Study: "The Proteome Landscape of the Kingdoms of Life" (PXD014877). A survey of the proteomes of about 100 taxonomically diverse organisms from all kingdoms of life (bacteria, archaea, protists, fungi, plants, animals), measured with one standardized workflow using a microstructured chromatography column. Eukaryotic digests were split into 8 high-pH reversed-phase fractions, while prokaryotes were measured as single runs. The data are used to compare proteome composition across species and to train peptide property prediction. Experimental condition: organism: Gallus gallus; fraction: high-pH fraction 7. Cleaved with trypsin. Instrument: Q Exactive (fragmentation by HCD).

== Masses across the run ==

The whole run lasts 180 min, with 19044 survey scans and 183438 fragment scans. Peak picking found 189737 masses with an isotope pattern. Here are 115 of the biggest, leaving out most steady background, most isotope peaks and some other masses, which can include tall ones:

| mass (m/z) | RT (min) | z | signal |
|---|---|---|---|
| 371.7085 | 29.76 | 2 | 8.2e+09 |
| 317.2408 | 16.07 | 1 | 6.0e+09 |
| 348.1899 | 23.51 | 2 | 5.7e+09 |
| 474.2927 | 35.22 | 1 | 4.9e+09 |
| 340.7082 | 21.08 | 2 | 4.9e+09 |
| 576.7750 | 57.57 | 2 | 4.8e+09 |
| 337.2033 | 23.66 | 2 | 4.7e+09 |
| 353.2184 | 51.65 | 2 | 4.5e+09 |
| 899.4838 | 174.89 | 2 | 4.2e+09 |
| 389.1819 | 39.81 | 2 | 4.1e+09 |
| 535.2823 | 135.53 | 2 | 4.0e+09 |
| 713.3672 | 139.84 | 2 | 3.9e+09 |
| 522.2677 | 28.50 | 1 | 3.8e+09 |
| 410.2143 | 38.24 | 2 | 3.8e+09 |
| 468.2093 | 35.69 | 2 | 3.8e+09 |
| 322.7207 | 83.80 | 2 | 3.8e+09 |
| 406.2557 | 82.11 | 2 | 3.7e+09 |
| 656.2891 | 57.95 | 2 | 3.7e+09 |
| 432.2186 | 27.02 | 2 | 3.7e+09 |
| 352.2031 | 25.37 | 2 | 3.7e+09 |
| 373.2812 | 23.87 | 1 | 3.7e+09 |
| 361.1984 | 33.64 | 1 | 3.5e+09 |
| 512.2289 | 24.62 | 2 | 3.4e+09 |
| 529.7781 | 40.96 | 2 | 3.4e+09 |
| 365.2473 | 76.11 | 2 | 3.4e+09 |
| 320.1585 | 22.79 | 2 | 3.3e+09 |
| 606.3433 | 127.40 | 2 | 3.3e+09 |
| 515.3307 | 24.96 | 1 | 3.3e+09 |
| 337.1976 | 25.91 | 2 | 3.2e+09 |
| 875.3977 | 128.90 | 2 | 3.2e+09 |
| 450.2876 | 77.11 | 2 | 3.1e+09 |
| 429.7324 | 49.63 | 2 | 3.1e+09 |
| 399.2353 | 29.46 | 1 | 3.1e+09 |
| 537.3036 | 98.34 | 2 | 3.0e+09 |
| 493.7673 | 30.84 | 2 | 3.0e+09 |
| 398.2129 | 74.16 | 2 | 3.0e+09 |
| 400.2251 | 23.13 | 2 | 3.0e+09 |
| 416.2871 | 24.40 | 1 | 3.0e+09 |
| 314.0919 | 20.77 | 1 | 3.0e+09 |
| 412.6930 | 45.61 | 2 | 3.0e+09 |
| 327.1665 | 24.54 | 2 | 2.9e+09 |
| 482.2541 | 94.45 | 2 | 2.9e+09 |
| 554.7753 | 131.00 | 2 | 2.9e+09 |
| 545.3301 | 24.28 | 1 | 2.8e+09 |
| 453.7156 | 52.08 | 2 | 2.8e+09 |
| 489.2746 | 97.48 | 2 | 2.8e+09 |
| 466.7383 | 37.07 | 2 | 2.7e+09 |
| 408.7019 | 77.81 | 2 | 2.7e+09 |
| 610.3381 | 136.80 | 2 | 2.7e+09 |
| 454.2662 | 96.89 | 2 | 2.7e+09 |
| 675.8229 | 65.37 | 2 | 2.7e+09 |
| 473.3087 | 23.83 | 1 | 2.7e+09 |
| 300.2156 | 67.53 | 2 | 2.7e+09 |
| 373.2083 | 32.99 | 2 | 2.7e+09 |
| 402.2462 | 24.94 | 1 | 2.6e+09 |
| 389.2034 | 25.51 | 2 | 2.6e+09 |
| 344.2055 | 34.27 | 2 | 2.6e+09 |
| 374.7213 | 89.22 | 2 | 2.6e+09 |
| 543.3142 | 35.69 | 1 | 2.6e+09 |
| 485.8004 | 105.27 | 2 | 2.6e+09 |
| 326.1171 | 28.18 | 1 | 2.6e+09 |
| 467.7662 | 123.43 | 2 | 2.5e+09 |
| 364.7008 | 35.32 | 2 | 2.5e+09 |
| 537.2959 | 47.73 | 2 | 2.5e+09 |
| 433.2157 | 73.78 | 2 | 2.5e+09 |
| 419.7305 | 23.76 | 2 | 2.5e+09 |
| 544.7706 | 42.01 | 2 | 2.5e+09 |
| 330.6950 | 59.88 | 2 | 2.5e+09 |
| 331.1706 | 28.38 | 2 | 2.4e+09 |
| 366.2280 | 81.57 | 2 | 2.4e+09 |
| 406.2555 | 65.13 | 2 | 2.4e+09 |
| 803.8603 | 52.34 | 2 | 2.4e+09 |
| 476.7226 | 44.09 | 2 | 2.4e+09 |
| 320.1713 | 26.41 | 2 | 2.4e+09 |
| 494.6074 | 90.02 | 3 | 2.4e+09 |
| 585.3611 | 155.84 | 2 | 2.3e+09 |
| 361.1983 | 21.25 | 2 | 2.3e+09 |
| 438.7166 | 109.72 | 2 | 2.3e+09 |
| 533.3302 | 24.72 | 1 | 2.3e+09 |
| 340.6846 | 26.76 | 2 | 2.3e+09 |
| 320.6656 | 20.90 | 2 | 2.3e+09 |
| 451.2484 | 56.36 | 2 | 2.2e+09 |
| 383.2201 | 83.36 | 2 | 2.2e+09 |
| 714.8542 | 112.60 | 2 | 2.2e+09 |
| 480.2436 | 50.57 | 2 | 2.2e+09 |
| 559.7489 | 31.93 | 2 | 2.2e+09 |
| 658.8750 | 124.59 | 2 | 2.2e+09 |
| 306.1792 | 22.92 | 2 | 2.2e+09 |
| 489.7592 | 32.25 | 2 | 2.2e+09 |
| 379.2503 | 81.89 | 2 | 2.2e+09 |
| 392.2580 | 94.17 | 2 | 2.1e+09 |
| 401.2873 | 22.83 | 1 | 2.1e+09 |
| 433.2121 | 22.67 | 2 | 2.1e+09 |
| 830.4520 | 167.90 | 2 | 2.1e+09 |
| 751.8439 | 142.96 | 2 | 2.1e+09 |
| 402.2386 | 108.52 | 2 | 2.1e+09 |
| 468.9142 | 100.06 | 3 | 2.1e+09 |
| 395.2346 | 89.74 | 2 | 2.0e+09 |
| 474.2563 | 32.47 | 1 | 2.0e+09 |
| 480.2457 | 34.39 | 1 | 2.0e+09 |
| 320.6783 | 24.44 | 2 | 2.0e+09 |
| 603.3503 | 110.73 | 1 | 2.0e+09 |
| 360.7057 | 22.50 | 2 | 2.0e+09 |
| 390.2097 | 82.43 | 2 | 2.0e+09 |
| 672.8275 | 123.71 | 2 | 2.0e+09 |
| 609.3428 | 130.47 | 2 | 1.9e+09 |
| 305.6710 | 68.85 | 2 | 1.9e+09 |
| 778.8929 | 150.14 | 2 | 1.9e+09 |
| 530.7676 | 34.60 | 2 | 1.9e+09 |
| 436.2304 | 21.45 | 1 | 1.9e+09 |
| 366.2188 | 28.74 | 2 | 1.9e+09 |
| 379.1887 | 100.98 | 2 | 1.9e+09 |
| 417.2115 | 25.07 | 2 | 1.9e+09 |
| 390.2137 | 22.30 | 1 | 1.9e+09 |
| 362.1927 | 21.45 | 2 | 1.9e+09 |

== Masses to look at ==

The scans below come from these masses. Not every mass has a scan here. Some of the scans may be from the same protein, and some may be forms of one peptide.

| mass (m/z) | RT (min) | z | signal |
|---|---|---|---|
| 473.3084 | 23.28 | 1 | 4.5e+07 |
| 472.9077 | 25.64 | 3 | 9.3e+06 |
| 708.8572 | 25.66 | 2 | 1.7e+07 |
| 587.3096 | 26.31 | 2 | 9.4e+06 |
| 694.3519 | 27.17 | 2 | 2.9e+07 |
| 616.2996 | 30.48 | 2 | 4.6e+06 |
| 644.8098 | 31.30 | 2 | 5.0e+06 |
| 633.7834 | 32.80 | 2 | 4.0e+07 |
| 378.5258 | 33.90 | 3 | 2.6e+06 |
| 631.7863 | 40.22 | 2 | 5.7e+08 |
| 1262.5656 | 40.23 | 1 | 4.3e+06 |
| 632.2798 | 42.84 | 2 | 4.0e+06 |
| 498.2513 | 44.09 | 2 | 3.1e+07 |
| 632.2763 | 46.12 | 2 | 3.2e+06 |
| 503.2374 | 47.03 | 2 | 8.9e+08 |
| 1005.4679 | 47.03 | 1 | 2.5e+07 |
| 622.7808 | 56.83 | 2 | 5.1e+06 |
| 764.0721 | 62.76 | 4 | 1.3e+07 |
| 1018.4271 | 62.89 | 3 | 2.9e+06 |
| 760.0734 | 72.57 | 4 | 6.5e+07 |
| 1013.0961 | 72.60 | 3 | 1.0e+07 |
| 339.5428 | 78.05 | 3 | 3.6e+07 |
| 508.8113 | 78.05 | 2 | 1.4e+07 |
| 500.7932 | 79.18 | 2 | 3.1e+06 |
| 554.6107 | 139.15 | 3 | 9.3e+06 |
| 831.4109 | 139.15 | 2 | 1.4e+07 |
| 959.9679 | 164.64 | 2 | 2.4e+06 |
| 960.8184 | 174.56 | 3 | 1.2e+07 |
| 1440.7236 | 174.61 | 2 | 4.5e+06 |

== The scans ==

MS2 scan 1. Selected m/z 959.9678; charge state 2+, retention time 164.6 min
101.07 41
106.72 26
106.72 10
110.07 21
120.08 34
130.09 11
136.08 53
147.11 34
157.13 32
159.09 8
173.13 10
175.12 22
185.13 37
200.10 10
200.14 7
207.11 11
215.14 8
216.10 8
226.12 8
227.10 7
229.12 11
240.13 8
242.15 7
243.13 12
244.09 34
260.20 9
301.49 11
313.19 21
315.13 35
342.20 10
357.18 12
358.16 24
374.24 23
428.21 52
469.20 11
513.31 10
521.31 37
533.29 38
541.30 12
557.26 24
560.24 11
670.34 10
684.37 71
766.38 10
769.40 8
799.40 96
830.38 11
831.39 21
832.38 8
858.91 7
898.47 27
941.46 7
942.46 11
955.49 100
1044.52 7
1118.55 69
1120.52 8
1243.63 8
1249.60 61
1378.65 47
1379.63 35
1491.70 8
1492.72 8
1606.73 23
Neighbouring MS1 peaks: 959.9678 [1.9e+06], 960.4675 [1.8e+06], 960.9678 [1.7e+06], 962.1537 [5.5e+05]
Fragment ions:
101.07  imm Q
120.08  imm F
130.09  y1-NH3
136.08  imm Y
147.11  y1
157.13  a2
185.13  b2
200.10  AQ internal
215.14  LE-CO internal
216.10  QD-CO internal
229.12  DL internal
243.13  LE internal
244.09  QD internal
260.20  y2
313.19  b3
315.13  AQD internal
357.18  QDL internal
358.16  DLE internal
374.24  y3
428.21  b4
513.31  a5
521.31  y4
541.30  b5
670.34  b6
684.37  y5
799.40  y6
858.91  y14-H2O++
898.47  y7
955.49  y8
1118.55  y9
1120.52  b10
1249.60  y10
1378.65  y11
1606.73  y13
First choice: IAQDLEMYGVN[Deamidated]YFNIK
Estimated confidence: very high
Protein: Moesin (MSN, A0A1D5NYK7)

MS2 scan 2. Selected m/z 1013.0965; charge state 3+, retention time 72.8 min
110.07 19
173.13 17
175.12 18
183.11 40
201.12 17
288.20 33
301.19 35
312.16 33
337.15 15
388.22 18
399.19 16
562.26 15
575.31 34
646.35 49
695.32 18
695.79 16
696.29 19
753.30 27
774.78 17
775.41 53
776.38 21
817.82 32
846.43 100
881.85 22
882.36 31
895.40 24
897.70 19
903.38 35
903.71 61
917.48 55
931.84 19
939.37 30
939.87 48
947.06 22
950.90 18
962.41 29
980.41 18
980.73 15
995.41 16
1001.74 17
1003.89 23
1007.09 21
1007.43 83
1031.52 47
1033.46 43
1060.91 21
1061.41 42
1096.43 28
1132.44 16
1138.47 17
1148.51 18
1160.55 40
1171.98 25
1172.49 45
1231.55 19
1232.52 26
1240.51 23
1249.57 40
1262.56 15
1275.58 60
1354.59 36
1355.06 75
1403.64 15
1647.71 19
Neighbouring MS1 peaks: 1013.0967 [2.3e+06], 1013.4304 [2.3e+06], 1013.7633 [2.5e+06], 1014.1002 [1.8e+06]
Fragment ions:
110.07  imm H
173.13  a2
175.12  y1
183.11  b2-H2O
201.12  b2
288.20  y2
312.16  b3-H2O
575.31  y5
646.35  y6
695.32  b6
695.79  b12++
696.29  b12++ iso1
753.30  b13++
775.41  y7
817.82  b14++
846.43  y8
881.85  b15++
882.36  b15++ iso1
895.40  b8
917.48  y9
939.37  b16++
939.87  b16++ iso1
1003.89  b17++
1007.09  precursor-H2O+++
1007.43  precursor-NH3+++
1031.52  y10
1060.91  b18++
1061.41  b18++ iso1
1096.43  b19++
1138.47  b10
1160.55  y11
1171.98  y21++
1172.49  y21++ iso1
1240.51  y22++
1275.58  y12
1403.64  y13
1647.71  y15
First choice: VTEPMHAENEHDDEQDENAAEASAELR
Estimated confidence: very high
Protein: Moesin (MSN, A0A1D5NYK7)

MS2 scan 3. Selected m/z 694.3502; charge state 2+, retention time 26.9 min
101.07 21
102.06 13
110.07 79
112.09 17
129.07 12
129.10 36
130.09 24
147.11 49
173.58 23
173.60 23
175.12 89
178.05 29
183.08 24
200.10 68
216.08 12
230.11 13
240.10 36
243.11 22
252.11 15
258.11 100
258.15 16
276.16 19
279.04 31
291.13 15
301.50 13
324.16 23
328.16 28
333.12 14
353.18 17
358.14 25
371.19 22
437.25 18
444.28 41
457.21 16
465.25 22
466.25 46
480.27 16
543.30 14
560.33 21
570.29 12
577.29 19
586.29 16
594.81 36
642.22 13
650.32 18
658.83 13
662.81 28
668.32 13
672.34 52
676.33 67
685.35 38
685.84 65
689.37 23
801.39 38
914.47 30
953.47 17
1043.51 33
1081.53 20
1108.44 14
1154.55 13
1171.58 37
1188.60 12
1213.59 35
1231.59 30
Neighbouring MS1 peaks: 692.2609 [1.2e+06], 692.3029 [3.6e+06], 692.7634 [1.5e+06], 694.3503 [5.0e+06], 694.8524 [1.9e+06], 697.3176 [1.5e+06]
Fragment ions:
101.07  imm Q
102.06  imm E
112.09  imm R-NH3
175.12  y1
183.08  b2-NH3
200.10  b2
230.11  QT internal
240.10  QE-H2O internal
258.11  QE internal
328.16  b3
353.18  QEL-H2O internal
371.19  QEL internal
457.21  b4
466.25  y7++
543.30  y4-NH3
560.33  y4
570.29  b5
586.29  y9-NH3++
594.81  y9++
650.32  y10-NH3++
658.83  y10++
672.34  y5-NH3
685.35  precursor-H2O++
685.84  precursor-NH3++
689.37  y5
801.39  y6-NH3
914.47  y7-NH3
1043.51  y8-NH3
1171.58  y9-NH3
1188.60  y9
1213.59  b10
First choice: AQQELEEQTRR
Estimated confidence: very high
Protein: Moesin (MSN, A0A1D5NYK7)

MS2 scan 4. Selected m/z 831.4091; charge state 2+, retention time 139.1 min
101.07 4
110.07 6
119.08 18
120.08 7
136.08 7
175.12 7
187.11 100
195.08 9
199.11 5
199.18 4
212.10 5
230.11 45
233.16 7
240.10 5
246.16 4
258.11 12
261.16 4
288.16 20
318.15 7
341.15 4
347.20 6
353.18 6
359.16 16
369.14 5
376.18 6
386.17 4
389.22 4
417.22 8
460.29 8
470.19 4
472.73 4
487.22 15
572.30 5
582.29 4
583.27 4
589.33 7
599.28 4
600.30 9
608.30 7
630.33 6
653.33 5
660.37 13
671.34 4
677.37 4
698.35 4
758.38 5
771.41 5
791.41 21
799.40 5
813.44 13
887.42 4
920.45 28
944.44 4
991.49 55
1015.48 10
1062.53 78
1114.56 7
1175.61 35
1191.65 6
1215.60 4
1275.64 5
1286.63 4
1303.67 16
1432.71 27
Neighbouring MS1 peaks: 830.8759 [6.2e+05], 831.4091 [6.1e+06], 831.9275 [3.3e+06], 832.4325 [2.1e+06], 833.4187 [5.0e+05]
Fragment ions:
101.07  imm Q
175.12  y1
212.10  b2-H2O
230.11  b2
240.10  QE-H2O internal
246.16  y2
258.11  QE internal
341.15  b3-H2O
347.20  y3
359.16  b3
386.17  QEQ internal
460.29  y4
470.19  b4-NH3
487.22  b4
572.30  y5-NH3
582.29  b5-H2O
583.27  b5-NH3
589.33  y5
600.30  b5
653.33  b6-H2O
660.37  y6
671.34  b6
791.41  y7
920.45  y8
991.49  y9
1062.53  y10
1175.61  y11
1286.63  y12-NH3
1303.67  y12
1432.71  y13
First choice: TQEQLAAEMAELTAR
Estimated confidence: very high
Protein: Moesin (MSN, A0A1D5NYK7)

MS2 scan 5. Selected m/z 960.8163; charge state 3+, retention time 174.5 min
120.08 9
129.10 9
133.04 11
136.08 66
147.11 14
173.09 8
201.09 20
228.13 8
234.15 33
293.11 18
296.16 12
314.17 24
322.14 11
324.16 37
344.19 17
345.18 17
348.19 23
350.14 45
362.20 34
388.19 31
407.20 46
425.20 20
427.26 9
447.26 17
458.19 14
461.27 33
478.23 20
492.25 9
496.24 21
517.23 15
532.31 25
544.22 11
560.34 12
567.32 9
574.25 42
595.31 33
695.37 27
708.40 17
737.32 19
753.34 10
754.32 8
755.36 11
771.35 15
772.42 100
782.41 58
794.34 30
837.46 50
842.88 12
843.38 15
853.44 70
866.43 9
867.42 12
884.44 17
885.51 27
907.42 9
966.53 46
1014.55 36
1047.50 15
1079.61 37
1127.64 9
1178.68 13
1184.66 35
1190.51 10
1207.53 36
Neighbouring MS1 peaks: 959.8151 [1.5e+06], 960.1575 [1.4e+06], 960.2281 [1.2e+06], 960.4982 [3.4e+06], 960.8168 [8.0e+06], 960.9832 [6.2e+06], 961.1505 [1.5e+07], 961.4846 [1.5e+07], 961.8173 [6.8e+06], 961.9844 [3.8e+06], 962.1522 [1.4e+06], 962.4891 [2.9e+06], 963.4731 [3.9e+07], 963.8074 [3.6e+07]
Fragment ions:
129.10  y1-H2O
133.04  imm C(cam)
136.08  imm Y
147.11  y1
173.09  a2
201.09  b2
228.13  LN internal
234.15  y2
296.16  b3-H2O
314.17  b3
322.14  ASY internal
324.16  PPE internal
344.19  y3-H2O
345.18  y3-NH3
348.19  y6++
362.20  y3
427.26  b4
458.19  LNDD internal
461.27  y4
496.24  PPETA internal
532.31  y5
595.31  PPETAV internal
695.37  y6
753.34  b7-H2O
771.35  b7
782.41  y7
837.46  y16++
853.44  y8
866.43  b8-H2O
867.42  b8-NH3
884.44  b8
966.53  y9
1047.50  b9
1079.61  y10
1178.68  y11
1190.51  b10-NH3
1207.53  b10
First choice: EAILNDDIYC[Carbamidomethyl]PPETAVLLASYAVQSK
Estimated confidence: very high
Protein: Moesin (MSN, A0A1D5NYK7)

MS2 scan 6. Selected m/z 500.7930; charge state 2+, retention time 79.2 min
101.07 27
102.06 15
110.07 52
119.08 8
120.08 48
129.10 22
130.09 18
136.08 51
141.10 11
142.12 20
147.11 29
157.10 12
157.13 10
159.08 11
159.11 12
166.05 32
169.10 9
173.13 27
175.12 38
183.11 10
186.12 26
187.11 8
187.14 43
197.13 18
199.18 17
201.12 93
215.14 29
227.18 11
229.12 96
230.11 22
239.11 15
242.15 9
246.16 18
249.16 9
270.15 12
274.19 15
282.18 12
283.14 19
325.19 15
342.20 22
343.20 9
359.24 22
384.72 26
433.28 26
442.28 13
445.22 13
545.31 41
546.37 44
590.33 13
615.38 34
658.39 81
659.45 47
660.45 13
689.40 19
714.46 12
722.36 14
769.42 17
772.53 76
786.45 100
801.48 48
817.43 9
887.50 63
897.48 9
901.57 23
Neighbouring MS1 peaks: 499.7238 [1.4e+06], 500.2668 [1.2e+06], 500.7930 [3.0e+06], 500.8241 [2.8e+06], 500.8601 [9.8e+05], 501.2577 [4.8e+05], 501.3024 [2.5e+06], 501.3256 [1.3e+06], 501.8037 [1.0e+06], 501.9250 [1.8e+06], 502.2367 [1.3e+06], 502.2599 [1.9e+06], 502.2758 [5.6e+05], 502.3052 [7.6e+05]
Fragment ions:
101.07  imm Q
175.12  y1
187.14  a2
197.13  b2-H2O
215.14  b2
246.16  y2
325.19  b3-H2O
343.20  b3
359.24  y3
384.72  y6-H2O++
545.31  y4
658.39  y5
769.42  y6-NH3
786.45  y6
887.50  y7
First choice: ITQLE[Carbamidomethyl]LAR
Estimated confidence: high
Protein: Moesin (MSN, A0A1D5NYK7)

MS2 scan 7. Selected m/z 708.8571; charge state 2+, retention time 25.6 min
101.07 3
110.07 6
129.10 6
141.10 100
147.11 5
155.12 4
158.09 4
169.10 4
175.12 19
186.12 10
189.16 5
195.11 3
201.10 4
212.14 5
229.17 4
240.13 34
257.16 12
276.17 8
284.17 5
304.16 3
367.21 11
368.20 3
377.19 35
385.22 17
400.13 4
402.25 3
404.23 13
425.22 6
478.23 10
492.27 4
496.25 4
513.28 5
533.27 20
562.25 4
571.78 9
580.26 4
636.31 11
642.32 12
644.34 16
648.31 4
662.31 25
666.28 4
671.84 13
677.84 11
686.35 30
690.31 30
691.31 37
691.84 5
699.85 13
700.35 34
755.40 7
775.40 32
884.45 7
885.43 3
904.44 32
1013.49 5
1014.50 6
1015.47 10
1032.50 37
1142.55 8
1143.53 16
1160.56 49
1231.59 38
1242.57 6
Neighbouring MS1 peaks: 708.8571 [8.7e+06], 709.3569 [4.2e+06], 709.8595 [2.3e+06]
Fragment ions:
101.07  imm Q
158.09  y1-NH3
175.12  y1
186.12  b1
229.17  a2
240.13  b2-NH3
257.16  b2
276.17  y2
367.21  b3-H2O
368.20  b3-NH3
385.22  b3
404.23  y3
496.25  b4-NH3
513.28  b4
533.27  y4
571.78  y9-H2O++
642.32  b5
662.31  y5
699.85  precursor-H2O++
700.35  precursor-NH3++
755.40  b6
775.40  y6
884.45  b7
904.44  y7
1013.49  b8
1014.50  y8-H2O
1015.47  y8-NH3
1032.50  y8
1142.55  y9-H2O
1143.53  y9-NH3
1160.56  y9
1231.59  y10
First choice: [Carbamidomethyl]-KAQQELEEQTR
Estimated confidence: low
Close rivals: K[Carbamidomethyl]AQQELEEQTR (very low)
Protein: Moesin (MSN, A0A1D5NYK7) (or a close relative)

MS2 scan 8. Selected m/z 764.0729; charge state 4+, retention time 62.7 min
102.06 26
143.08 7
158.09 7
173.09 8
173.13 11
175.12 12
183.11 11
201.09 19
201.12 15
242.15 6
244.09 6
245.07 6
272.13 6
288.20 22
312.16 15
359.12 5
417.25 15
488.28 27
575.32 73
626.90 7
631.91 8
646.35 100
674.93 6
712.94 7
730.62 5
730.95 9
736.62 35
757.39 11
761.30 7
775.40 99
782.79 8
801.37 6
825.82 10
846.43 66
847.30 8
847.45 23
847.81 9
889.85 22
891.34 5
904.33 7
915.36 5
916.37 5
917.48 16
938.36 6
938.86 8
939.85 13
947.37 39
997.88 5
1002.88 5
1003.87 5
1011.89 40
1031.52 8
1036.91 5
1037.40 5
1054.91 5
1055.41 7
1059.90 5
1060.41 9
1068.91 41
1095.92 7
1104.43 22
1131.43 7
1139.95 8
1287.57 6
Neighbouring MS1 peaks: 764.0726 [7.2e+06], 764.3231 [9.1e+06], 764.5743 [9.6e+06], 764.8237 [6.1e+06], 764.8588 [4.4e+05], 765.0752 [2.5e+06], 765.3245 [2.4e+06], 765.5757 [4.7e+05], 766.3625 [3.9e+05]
Against scan 2, the neutral mass is about 15.99 Da heavier. Recurring here: scan 2's y1, y2, y5, y6, y7, y8, y9 and y10. Shifted by that mass, divided by the ion's charge: that scan's b13++ to 761.30, b14++ to 825.82, b15++ to 889.85, b16++ to 947.37, b17++ to 1011.89.
Fragment ions:
102.06  imm E
143.08  AA internal
158.09  y1-NH3
173.09  AE-CO internal
173.13  a2
175.12  y1
183.11  b2-H2O
201.09  AE internal
201.12  b2
244.09  EN internal
272.13  AAE internal
288.20  y2
312.16  b3-H2O
359.12  DEN internal
417.25  y3
488.28  y4
575.32  y5
631.91  b16+++
646.35  y6
674.93  b17+++
712.94  b18+++
736.62  b19+++
757.39  y7-H2O
761.30  b13++
775.40  y7
825.82  b14++
846.43  y8
889.85  b15++
917.48  y9
938.36  b16-H2O++
938.86  b16-NH3++
947.37  b16++
1002.88  b17-H2O++
1011.89  b17++
1031.52  y10
1059.90  b18-H2O++
1060.41  b18-H2O++ iso1
1068.91  b18++
1095.92  b19-NH3++
1104.43  b19++
1131.43  b20-NH3++
1139.95  b20++
First choice: VTEPM[Oxidation]HAENEHDDEQDENAAEASAELR
Estimated confidence: very high
Protein: Moesin (MSN, A0A1D5NYK7)

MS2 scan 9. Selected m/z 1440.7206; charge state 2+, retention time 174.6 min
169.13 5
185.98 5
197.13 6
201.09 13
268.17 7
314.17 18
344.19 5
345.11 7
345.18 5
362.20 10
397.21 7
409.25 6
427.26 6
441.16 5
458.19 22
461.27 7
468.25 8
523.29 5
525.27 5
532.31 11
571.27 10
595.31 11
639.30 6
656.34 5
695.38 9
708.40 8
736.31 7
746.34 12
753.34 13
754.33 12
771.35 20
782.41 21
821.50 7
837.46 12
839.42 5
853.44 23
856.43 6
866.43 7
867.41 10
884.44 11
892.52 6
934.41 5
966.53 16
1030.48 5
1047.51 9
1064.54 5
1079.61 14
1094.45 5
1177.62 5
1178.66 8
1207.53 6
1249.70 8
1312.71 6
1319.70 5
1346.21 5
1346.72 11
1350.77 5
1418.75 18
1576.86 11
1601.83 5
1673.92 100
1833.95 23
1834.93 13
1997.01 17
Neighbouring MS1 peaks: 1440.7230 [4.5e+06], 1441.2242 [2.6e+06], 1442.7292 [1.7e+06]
The same neutral mass as scan 5, at another charge and at about the same time. Recurring here: scan 5's y4, y5, y6, y7, y8, y9, y10 and y16++.
Fragment ions:
201.09  b2
314.17  b3
344.19  y3-H2O
345.11  NDD internal
345.18  y3-NH3
362.20  y3
409.25  b4-H2O
427.26  b4
458.19  LNDD internal
461.27  y4
523.29  b5-H2O
532.31  y5
595.31  PPETAV internal
639.30  b6-NH3
656.34  b6
695.38  y6
753.34  b7-H2O
754.33  b7-NH3
771.35  b7
782.41  y7
837.46  y16++
853.44  y8
866.43  b8-H2O
867.41  b8-NH3
884.44  b8
966.53  y9
1030.48  b9-NH3
1047.51  b9
1079.61  y10
1207.53  b10
1249.70  y12
1350.77  y13
1576.86  y15
1673.92  y16
1833.95  y17
1997.01  y18
First choice: EAILNDDIYC[Carbamidomethyl]PPETAVLLASYAVQSK
Estimated confidence: very high
Protein: Moesin (MSN, A0A1D5NYK7)

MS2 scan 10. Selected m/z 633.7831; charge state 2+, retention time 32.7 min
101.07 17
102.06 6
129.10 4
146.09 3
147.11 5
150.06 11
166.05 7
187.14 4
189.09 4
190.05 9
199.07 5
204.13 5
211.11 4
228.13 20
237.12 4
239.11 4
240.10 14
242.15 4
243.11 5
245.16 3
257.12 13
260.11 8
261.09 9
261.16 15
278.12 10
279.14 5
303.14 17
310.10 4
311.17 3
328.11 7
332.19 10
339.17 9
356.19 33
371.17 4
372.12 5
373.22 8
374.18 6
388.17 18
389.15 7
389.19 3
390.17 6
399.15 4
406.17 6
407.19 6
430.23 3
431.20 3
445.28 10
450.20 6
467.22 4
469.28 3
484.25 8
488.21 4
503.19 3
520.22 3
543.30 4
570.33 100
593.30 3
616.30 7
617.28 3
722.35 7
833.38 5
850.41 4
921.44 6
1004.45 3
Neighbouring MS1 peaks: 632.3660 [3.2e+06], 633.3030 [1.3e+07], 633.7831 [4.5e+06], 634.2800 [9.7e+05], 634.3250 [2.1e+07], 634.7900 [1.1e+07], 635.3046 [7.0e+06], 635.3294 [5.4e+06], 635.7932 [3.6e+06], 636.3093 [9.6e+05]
Fragment ions:
101.07  imm Q
102.06  a1
129.10  y1-H2O
147.11  y1
189.09  a2
199.07  b2-H2O
328.11  b3-H2O
399.15  b4-H2O
593.30  y4
722.35  y5
833.38  y6-NH3
850.41  y6
921.44  y7
First choice: ESEAQEW[Trp->Kynurenin]QQK
Estimated confidence: very low
Protein: Moesin (MSN, A0A1D5NYK7), if the peptide is right

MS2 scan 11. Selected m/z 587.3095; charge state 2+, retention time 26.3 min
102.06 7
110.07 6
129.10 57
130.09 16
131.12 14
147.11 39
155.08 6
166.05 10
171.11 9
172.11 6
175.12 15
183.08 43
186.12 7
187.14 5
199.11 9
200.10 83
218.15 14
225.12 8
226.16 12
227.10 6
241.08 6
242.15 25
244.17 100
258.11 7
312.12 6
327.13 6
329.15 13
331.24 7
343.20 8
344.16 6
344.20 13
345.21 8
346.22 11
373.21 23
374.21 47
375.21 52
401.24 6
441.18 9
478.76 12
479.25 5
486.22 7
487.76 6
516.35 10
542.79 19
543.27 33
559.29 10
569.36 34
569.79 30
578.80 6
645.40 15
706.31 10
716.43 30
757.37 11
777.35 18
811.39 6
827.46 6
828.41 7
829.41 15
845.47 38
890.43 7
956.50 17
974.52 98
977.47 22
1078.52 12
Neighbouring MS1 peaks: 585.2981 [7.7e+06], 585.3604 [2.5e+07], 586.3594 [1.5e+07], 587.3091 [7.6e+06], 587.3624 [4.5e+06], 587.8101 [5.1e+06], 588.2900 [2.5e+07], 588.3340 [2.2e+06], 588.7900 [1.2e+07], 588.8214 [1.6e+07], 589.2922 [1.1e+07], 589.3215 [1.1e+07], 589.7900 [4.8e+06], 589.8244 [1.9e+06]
Fragment ions:
102.06  imm E
129.10  y1-H2O
130.09  y1-NH3
147.11  y1
172.11  a2
183.08  b2-NH3
200.10  b2
218.15  y2
258.11  QE internal
329.15  b3
331.24  y3
478.76  y8-H2O++
479.25  y8-NH3++
487.76  y8++
516.35  y4
542.79  y9-H2O++
543.27  y9-NH3++
578.80  precursor-NH3++
645.40  y5
716.43  y6
827.46  y7-H2O
845.47  y7
974.52  y8
First choice: AQEEAEK[Carbamidomethyl]LAK
Estimated confidence: moderate
Protein: Moesin (MSN, A0A1D5NYK7), if the peptide is right

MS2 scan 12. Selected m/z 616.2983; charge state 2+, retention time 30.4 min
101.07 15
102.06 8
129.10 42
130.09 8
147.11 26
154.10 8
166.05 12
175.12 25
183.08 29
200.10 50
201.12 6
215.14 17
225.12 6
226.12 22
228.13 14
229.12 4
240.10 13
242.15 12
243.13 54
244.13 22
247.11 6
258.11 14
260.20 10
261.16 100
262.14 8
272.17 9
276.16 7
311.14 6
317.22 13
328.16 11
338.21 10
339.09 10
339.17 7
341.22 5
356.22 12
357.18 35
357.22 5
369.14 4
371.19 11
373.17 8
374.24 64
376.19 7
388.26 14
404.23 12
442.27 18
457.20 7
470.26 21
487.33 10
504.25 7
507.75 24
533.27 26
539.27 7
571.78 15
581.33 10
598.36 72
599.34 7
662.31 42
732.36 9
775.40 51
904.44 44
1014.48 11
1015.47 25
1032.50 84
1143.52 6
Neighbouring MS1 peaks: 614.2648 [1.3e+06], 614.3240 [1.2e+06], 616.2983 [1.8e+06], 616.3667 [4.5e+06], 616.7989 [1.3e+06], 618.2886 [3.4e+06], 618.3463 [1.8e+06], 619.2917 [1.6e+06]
Relative to scan 3, the neutral mass is about 156.10 Da lighter. The peaks in common include scan 3's b2, b3, b4 and y1. Moved by the same mass: scan 3's y4 to 404.23 (y3 here), y5 to 533.27 (y4 here), y9 to 1032.50 (y8 here).
Fragment ions:
101.07  imm Q
102.06  imm E
175.12  y1
183.08  b2-NH3
200.10  b2
276.16  y2
311.14  b3-NH3
328.16  b3
371.19  QEL internal
404.23  y3
457.20  b4
507.75  y8-H2O++
533.27  y4
571.78  y9-H2O++
662.31  y5
775.40  y6
904.44  y7
1014.48  y8-H2O
1015.47  y8-NH3
1032.50  y8
1143.52  y9-NH3
First choice: AQQELEEQTR
Estimated confidence: very high
Protein: Moesin (MSN, A0A1D5NYK7) (or a close relative)

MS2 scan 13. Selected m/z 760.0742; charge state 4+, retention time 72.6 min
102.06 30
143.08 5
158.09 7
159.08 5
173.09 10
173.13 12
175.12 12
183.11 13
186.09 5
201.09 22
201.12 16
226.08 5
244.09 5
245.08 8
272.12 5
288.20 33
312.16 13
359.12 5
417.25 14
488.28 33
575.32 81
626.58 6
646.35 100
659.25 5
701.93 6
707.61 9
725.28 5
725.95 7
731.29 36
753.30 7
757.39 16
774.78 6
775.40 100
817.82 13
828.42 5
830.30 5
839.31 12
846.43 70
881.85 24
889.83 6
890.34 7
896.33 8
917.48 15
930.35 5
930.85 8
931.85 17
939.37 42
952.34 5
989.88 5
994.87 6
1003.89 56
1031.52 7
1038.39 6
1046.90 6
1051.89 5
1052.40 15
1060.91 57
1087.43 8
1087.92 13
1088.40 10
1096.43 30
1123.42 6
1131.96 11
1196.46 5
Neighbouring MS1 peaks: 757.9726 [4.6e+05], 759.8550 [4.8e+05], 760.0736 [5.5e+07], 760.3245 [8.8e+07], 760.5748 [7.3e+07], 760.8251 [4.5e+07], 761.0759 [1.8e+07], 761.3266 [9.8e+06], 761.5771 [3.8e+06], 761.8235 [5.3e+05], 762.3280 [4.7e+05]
Same neutral mass as scan 2, in a different charge state and at about the same time. Recurring here: that scan's b18++, b19++, y1, y2, y5, y6, y7 and y8.
Fragment ions:
102.06  imm E
143.08  AA internal
158.09  y1-NH3
159.08  AS internal
173.09  AE-CO internal
173.13  a2
175.12  y1
183.11  b2-H2O
186.09  NA internal
201.09  AE internal
201.12  b2
226.08  EN-H2O internal
244.09  EN internal
245.08  DE internal
272.12  AAE internal
288.20  y2
312.16  b3-H2O
359.12  DEN internal
417.25  y3
488.28  y4
575.32  y5
626.58  b16+++
646.35  y6
707.61  b18+++
731.29  b19+++
753.30  b13++
757.39  y7-H2O
775.40  y7
817.82  b14++
828.42  y8-H2O
846.43  y8
881.85  b15++
930.85  b16-NH3++
939.37  b16++
1003.89  b17++
1051.89  b18-H2O++
1052.40  b18-NH3++
1060.91  b18++
1087.43  b19-H2O++
1087.92  b19-NH3++
1096.43  b19++
1131.96  b20++
1196.46  b21++
First choice: VTEPMHAENEHDDEQDENAAEASAELR
Estimated confidence: very high
Protein: Moesin (MSN, A0A1D5NYK7)

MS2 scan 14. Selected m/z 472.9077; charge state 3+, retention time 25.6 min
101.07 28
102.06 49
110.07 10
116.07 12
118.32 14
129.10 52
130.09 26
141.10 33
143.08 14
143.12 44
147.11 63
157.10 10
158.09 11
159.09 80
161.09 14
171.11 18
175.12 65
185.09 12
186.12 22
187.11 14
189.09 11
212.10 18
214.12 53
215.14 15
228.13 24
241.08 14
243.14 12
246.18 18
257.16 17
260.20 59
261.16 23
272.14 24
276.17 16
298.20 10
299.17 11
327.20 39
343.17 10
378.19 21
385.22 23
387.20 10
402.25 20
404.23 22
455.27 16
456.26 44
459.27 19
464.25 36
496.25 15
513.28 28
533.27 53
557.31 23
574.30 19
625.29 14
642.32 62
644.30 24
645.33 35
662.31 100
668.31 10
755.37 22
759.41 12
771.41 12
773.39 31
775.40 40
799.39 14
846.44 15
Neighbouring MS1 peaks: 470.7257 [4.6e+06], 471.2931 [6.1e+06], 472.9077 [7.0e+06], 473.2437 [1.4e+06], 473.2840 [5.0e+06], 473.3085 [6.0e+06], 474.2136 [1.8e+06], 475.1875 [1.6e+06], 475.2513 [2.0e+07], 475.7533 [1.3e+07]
Against scan 12, the neutral mass is about 185.12 Da heavier. Recurring here: that scan's y1, y2, y3, y4, y5 and y6. Shifted by that mass: that scan's b2 to 385.22 (b3 here), b3 to 513.28 (b4 here), b4 to 642.32 (b5 here).
Fragment ions:
101.07  imm Q
102.06  imm E
158.09  y1-NH3
175.12  y1
257.16  b2
276.17  y2
385.22  b3
387.20  y3-NH3
404.23  y3
496.25  b4-NH3
513.28  b4
533.27  y4
625.29  b5-NH3
642.32  b5
644.30  y5-H2O
662.31  y5
775.40  y6
First choice: K[Carbamidomethyl]AQQELEEQTR
Estimated confidence: moderate
Close rivals: [Carbamidomethyl]-KAQQELEEQTR (very low)
Protein: Moesin (MSN, A0A1D5NYK7) (or a close relative)

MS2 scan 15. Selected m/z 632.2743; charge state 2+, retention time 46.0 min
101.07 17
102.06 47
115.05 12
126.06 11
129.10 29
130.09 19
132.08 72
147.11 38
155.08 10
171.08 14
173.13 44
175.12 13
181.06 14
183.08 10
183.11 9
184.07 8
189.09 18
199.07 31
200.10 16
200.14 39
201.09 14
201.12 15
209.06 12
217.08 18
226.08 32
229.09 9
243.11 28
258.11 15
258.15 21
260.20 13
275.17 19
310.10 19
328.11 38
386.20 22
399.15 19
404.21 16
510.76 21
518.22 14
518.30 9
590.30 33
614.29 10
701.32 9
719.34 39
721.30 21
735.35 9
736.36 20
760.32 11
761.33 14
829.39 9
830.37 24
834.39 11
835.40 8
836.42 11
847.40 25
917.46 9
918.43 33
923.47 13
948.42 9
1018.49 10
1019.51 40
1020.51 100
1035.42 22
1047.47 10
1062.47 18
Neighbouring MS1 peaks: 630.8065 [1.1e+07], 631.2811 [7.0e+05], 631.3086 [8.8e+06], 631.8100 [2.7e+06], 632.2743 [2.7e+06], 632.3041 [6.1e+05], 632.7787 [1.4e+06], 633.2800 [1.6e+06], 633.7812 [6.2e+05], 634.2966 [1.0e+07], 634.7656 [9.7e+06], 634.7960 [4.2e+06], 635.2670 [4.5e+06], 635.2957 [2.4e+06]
Fragment ions:
101.07  imm Q
102.06  a1
129.10  y1-H2O
130.09  y1-NH3
147.11  y1
189.09  a2
199.07  b2-H2O
217.08  b2
258.15  y2-NH3
275.17  y2
328.11  b3-H2O
386.20  y3-H2O
399.15  b4-H2O
404.21  y3
590.30  y4
701.32  y5-H2O
719.34  y5
829.39  y6-H2O
830.37  y6-NH3
847.40  y6
918.43  y7
1047.47  y8
First choice: ESEAQEWQ[Deamidated]QK
Estimated confidence: high
Protein: Moesin (MSN, A0A1D5NYK7)

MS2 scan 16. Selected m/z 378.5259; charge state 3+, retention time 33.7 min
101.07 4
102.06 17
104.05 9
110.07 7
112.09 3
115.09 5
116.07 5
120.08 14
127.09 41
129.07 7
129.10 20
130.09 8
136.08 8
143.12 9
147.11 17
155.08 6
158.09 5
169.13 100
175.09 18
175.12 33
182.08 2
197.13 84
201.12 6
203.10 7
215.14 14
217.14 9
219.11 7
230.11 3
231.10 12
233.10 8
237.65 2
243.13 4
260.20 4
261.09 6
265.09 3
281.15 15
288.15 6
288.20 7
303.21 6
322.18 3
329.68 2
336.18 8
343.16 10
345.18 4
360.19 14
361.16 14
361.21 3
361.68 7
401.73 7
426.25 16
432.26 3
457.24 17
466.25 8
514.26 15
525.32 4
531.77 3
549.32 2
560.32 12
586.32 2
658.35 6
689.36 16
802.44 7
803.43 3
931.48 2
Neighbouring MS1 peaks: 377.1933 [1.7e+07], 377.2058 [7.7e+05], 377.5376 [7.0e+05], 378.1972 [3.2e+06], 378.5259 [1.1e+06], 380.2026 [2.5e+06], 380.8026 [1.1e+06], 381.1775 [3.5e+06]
Fragment ions:
101.07  imm Q
102.06  imm E
104.05  imm M
112.09  imm R-NH3
129.10  y1-H2O
130.09  y1-NH3
147.11  y1
175.09  a2
303.21  y2
336.18  y5-H2O++
345.18  y5++
401.73  y6++
432.26  y3
457.24  y7-H2O++
466.25  y7++
531.77  y8++
560.32  y4
689.36  y5
802.44  y6
931.48  y7
First choice: AMELEQERK
Estimated confidence: very high
Protein: Moesin (MSN, A0A1D5NYK7)

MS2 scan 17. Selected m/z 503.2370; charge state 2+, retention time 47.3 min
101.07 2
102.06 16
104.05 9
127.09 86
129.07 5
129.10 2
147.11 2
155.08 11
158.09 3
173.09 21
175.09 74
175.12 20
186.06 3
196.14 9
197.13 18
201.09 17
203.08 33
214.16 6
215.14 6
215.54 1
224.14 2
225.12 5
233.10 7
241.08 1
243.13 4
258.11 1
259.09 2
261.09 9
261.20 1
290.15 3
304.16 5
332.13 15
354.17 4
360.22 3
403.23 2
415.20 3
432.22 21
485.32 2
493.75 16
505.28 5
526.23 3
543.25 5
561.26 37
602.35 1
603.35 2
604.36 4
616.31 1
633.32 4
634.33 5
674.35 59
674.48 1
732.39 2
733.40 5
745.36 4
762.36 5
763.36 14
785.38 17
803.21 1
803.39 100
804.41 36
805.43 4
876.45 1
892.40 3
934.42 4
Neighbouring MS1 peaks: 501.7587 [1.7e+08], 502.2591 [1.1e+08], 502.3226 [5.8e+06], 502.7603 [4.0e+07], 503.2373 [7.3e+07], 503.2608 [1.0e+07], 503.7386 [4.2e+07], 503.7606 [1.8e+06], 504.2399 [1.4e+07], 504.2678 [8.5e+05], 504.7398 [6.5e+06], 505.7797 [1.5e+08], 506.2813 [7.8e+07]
Compared with scan 16, this peptide measures about 128.10 Da lighter. Moved by the same mass: that scan's y2 to 175.12 (y1 here), y3 to 304.16 (y2 here), y4 to 432.22 (y3 here), y5 to 561.26 (y4 here), y6 to 674.35 (y5 here).
Fragment ions:
101.07  imm Q
102.06  imm E
104.05  imm M
158.09  y1-NH3
175.09  a2
175.12  y1
203.08  b2
215.14  EL-CO internal
225.12  EL-H2O internal
233.10  ME-CO internal
243.13  EL internal
258.11  EQ internal
261.09  ME internal
304.16  y2
332.13  b3
415.20  y3-NH3
432.22  y3
543.25  y4-H2O
561.26  y4
674.35  y5
785.38  y6-H2O
803.39  y6
934.42  y7
First choice: AMELEQER
Estimated confidence: very high
Protein: Moesin (MSN, A0A1D5NYK7)

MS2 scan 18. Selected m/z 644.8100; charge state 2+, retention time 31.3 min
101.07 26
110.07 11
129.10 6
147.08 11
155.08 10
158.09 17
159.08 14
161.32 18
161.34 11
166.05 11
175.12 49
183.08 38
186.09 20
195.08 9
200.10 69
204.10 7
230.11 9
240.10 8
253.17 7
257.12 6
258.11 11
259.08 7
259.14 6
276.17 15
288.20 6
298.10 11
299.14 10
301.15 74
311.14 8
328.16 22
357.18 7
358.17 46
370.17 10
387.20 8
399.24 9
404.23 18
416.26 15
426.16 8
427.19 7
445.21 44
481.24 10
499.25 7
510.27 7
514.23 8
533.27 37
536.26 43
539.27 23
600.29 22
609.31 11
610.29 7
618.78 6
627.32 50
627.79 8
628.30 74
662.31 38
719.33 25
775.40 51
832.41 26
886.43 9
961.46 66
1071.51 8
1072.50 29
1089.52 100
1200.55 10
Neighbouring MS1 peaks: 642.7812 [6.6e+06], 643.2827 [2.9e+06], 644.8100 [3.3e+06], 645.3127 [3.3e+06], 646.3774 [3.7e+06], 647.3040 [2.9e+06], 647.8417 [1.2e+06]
Compared with scan 12, the neutral mass is about 57.02 Da heavier. The peaks in common include scan 12's b2, b3, y1, y2, y3, y4, y5 and y6. Moved by the same mass: scan 12's b4 to 514.23, y7 to 961.46, y8 to 1089.52.
Fragment ions:
101.07  imm Q
158.09  y1-NH3
175.12  y1
183.08  b2-NH3
200.10  b2
230.11  QT internal
240.10  EQ-H2O internal
257.12  QQ internal
258.11  EQ internal
259.14  y2-NH3
276.17  y2
311.14  b3-NH3
328.16  b3
387.20  y3-NH3
404.23  y3
514.23  b4
533.27  y4
536.26  y8-H2O++
600.29  y9-H2O++
609.31  b5-H2O
662.31  y5
775.40  y6
961.46  y7
1071.51  y8-H2O
1072.50  y8-NH3
1089.52  y8
1200.55  y9-NH3
First choice: AQQE[Carbamidomethyl]LEEQTR
Estimated confidence: moderate
Protein: Moesin (MSN, A0A1D5NYK7) (or a close relative), if the peptide is right

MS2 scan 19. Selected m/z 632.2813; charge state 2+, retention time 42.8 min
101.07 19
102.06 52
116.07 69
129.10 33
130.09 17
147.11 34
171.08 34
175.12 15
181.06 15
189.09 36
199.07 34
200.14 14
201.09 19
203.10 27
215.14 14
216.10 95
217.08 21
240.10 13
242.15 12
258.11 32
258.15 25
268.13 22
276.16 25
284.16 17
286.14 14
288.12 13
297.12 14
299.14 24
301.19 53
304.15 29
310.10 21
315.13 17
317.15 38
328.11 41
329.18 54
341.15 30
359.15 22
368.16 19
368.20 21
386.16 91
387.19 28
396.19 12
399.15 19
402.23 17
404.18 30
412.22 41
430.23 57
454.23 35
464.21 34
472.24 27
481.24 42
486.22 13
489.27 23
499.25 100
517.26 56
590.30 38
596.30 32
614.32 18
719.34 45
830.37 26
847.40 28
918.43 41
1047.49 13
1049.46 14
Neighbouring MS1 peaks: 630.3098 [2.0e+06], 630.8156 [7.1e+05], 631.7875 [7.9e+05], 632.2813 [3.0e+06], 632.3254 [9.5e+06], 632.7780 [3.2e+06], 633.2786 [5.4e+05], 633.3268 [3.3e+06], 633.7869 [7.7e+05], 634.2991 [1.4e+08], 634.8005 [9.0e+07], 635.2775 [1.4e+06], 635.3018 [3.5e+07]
Same precursor as scan 15, but 3 min earlier. A modification may sit on another residue here, which would move the fragments between the two sites. Shared peaks include that scan's b2, y1, y4, y5, y6 and y7.
Fragment ions:
101.07  imm Q
102.06  a1
129.10  y1-H2O
130.09  y1-NH3
147.11  y1
189.09  a2
199.07  b2-H2O
217.08  b2
258.15  y2-H2O
276.16  y2
288.12  SEA internal
328.11  b3-H2O
387.19  y3-NH3
399.15  b4-H2O
590.30  y4
719.34  y5
830.37  y6-NH3
847.40  y6
918.43  y7
First choice: ESEAQEWQQ[Deamidated]K
Estimated confidence: very high
Protein: Moesin (MSN, A0A1D5NYK7)

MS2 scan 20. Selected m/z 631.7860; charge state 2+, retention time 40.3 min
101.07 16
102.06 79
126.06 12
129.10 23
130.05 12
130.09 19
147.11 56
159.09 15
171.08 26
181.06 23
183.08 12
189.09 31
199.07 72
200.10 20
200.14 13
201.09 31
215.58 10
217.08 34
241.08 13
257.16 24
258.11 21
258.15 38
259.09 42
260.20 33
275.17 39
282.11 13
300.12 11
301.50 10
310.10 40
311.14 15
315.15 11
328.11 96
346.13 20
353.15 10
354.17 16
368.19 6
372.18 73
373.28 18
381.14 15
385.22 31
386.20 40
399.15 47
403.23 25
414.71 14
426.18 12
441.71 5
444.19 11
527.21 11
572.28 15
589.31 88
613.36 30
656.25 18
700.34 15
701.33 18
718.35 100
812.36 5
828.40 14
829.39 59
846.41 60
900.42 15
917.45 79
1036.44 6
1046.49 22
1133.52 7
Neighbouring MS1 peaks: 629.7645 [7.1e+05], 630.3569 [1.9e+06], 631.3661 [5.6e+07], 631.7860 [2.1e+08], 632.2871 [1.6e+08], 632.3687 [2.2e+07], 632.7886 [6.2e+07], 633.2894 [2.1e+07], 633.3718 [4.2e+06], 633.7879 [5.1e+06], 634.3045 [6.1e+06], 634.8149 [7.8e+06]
Compared with scan 15, the neutral mass is about 0.98 Da lighter. Recurring here: that scan's b2, y1 and y2. Shifted by that mass: scan 15's y3 to 403.23, y4 to 589.31, y5 to 718.35, y6 to 846.41, y7 to 917.45.
Fragment ions:
101.07  imm Q
102.06  a1
129.10  y1-H2O
130.09  y1-NH3
147.11  y1
159.09  imm W
183.08  EA-H2O internal
189.09  a2
199.07  b2-H2O
200.10  AQ internal
201.09  EA internal
217.08  b2
257.16  y2-H2O
258.11  QE internal
258.15  y2-NH3
275.17  y2
315.15  WQ internal
328.11  b3-H2O
346.13  b3
385.22  y3-H2O
386.20  y3-NH3
399.15  b4-H2O
403.23  y3
414.71  y6-H2O++
426.18  QEW-H2O internal
444.19  QEW internal
527.21  b5-H2O
589.31  y4
656.25  b6-H2O
700.34  y5-H2O
701.33  y5-NH3
718.35  y5
828.40  y6-H2O
829.39  y6-NH3
846.41  y6
900.42  y7-NH3
917.45  y7
1046.49  y8
1133.52  y9
First choice: ESEAQEWQQK
Estimated confidence: very high
Protein: Moesin (MSN, A0A1D5NYK7)

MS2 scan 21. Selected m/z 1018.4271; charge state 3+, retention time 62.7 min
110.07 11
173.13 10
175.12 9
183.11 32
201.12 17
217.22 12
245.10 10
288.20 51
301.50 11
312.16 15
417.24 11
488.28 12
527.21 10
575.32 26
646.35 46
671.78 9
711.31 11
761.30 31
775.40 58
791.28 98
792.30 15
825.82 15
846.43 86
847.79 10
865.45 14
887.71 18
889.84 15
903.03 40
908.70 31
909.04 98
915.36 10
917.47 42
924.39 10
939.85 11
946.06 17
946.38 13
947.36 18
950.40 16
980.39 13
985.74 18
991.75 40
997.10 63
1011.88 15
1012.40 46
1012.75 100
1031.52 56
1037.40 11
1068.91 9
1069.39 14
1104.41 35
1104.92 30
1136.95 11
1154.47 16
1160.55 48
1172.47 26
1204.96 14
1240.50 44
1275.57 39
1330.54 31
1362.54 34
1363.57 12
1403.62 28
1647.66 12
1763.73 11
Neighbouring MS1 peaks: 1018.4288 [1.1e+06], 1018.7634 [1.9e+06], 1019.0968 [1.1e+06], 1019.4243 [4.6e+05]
Same neutral mass as scan 8, in a different charge state and at about the same time. The peaks in common include scan 8's y3, y4, y5, y6, y7, y8, y9 and y10.
Fragment ions:
110.07  imm H
173.13  a2
175.12  y1
183.11  b2-H2O
201.12  b2
245.10  PM[Oxidation] internal
288.20  y2
312.16  b3-H2O
417.24  y3
488.28  y4
575.32  y5
646.35  y6
711.31  b6
761.30  b13++
775.40  y7
825.82  b14++
846.43  y8
889.84  b15++
908.70  y24+++
917.47  y9
947.36  b16++
950.40  y17++
997.10  precursor-CH4SO+++
1011.88  b17++
1012.40  precursor-H2O+++
1012.75  precursor-NH3+++
1031.52  y10
1068.91  b18++
1104.41  b19++
1154.47  b10
1160.55  y11
1240.50  y22++
1275.57  y12
1362.54  y24++
1403.62  y13
First choice: VTEPM[Oxidation]HAENEHDDEQDENAAEASAELR
Estimated confidence: very high
Protein: Moesin (MSN, A0A1D5NYK7)

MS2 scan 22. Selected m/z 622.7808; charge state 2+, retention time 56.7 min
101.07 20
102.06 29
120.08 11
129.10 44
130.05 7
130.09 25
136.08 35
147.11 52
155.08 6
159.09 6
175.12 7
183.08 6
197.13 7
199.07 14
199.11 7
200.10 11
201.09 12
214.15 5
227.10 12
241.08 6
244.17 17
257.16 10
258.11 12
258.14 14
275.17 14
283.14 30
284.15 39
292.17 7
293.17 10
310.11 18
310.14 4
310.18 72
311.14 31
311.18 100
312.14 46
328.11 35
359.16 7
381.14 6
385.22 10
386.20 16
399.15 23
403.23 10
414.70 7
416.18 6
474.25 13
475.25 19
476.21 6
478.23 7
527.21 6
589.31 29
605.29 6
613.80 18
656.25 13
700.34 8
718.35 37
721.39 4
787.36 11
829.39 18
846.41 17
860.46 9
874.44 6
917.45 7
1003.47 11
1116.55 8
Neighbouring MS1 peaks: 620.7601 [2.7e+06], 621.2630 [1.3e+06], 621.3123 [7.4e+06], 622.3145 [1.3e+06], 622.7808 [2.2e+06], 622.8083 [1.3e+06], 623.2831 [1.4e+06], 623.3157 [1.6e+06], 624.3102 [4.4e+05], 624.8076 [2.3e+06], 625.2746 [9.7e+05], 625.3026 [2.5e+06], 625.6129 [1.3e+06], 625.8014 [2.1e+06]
Fragment ions:
101.07  imm Q
102.06  a1
129.10  y1-H2O
130.09  y1-NH3
147.11  y1
159.09  imm W
199.07  b2
257.16  y2-H2O
275.17  y2
328.11  b3
381.14  b4-H2O
385.22  y3-H2O
386.20  y3-NH3
399.15  b4
403.23  y3
414.70  y6-H2O++
527.21  b5
589.31  y4
656.25  b6
700.34  y5-H2O
718.35  y5
829.39  y6-NH3
846.41  y6
917.45  y7
First choice: ES[Dehydrated]EAQEWQQK
Estimated confidence: very low
Close rivals: ESE[Dehydrated]AQEWQQK (very low); E[Dehydrated]SEAQEWQQK (very low)
Protein: Moesin (MSN, A0A1D5NYK7)

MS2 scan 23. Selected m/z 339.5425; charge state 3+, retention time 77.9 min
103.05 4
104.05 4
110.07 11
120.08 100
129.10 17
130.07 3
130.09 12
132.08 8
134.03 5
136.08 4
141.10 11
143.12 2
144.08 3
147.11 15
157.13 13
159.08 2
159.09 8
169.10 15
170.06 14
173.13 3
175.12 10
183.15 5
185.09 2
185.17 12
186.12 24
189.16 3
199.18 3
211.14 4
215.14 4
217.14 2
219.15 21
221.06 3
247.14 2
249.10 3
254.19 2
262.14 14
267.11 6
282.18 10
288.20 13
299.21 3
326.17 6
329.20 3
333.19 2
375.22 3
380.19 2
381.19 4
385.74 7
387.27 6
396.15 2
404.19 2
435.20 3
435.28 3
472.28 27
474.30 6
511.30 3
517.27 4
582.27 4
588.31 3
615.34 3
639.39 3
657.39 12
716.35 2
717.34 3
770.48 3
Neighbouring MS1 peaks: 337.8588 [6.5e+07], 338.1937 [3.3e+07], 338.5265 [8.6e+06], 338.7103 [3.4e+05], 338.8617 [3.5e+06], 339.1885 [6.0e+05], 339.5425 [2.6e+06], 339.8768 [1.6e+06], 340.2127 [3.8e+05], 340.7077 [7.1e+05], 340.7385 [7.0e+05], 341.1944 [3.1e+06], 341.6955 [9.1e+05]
Fragment ions:
120.08  imm F
129.10  y1-H2O
130.09  y1-NH3
147.11  y1
183.15  PI-CO internal
211.14  PI internal
219.15  a2
247.14  b2
262.14  y2
299.21  IK[Carbamidomethyl] internal
326.17  PID internal
329.20  y5++
375.22  y3
385.74  y6++
435.28  y7++
472.28  y4
639.39  y5-H2O
657.39  y5
770.48  y6
First choice: FVIK[Carbamidomethyl]PIDK
Estimated confidence: high
Protein: Moesin (MSN, A0A1D5NYK7) (or a close relative)

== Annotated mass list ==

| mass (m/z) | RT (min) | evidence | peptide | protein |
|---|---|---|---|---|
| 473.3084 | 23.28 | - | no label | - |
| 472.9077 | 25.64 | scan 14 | K[Carbamidomethyl]AQQELEEQTR (site uncertain) | MSN (or a close relative) |
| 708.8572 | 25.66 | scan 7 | [Carbamidomethyl]-KAQQELEEQTR (site uncertain) | MSN (or a close relative) |
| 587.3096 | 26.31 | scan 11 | AQEEAEK[Carbamidomethyl]LAK (uncertain) | MSN, if the peptide is right |
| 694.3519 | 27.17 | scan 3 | AQQELEEQTRR | MSN |
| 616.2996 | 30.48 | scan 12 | AQQELEEQTR | MSN (or a close relative) |
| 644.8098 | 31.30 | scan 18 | AQQE[Carbamidomethyl]LEEQTR (uncertain) | MSN (or a close relative), if the peptide is right |
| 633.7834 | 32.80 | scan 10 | ESEAQEW[Trp->Kynurenin]QQK (only a guess) | MSN, if the peptide is right |
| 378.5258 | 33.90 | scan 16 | AMELEQERK | MSN |
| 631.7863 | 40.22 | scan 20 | ESEAQEWQQK | MSN |
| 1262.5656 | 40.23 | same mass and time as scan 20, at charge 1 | ESEAQEWQQK | MSN |
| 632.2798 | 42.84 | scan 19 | ESEAQEWQQ[Deamidated]K | MSN |
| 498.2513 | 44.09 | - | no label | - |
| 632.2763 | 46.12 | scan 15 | ESEAQEWQ[Deamidated]QK | MSN |
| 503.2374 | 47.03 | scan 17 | AMELEQER | MSN |
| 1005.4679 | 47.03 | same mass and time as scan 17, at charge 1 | AMELEQER | MSN |
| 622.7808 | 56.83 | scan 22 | ES[Dehydrated]EAQEWQQK (site uncertain) | MSN |
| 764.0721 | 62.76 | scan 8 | VTEPM[Oxidation]HAENEHDDEQDENAAEASAELR | MSN |
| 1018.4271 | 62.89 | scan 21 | VTEPM[Oxidation]HAENEHDDEQDENAAEASAELR | MSN |
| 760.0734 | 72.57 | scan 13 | VTEPMHAENEHDDEQDENAAEASAELR | MSN |
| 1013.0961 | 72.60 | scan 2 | VTEPMHAENEHDDEQDENAAEASAELR | MSN |
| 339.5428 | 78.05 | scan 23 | FVIK[Carbamidomethyl]PIDK | MSN (or a close relative) |
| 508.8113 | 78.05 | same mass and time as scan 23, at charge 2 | FVIK[Carbamidomethyl]PIDK | MSN (or a close relative) |
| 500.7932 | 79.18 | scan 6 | ITQLE[Carbamidomethyl]LAR | MSN |
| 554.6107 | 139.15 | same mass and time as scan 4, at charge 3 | TQEQLAAEMAELTAR | MSN |
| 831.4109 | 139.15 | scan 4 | TQEQLAAEMAELTAR | MSN |
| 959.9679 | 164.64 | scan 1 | IAQDLEMYGVN[Deamidated]YFNIK | MSN |
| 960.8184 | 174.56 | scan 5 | EAILNDDIYC[Carbamidomethyl]PPETAVLLASYAVQSK | MSN |
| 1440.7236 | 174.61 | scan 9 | EAILNDDIYC[Carbamidomethyl]PPETAVLLASYAVQSK | MSN |

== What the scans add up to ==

- Scans 1, 2, 3, 4, 5, 6, 7, 8, 9, 12, 13, 14, 15, 16, 17, 19, 20, 21, 22 and 23: 12 peptides of Moesin (MSN, A0A1D5NYK7). These scans cover residues 108-133, 194-209, 255-262, 360-380, 413-435, 439-448 and 472-498 of its 580 residues. 3 of the peptides could also come from a close relative. Scans 10, 11 and 18 may belong here too.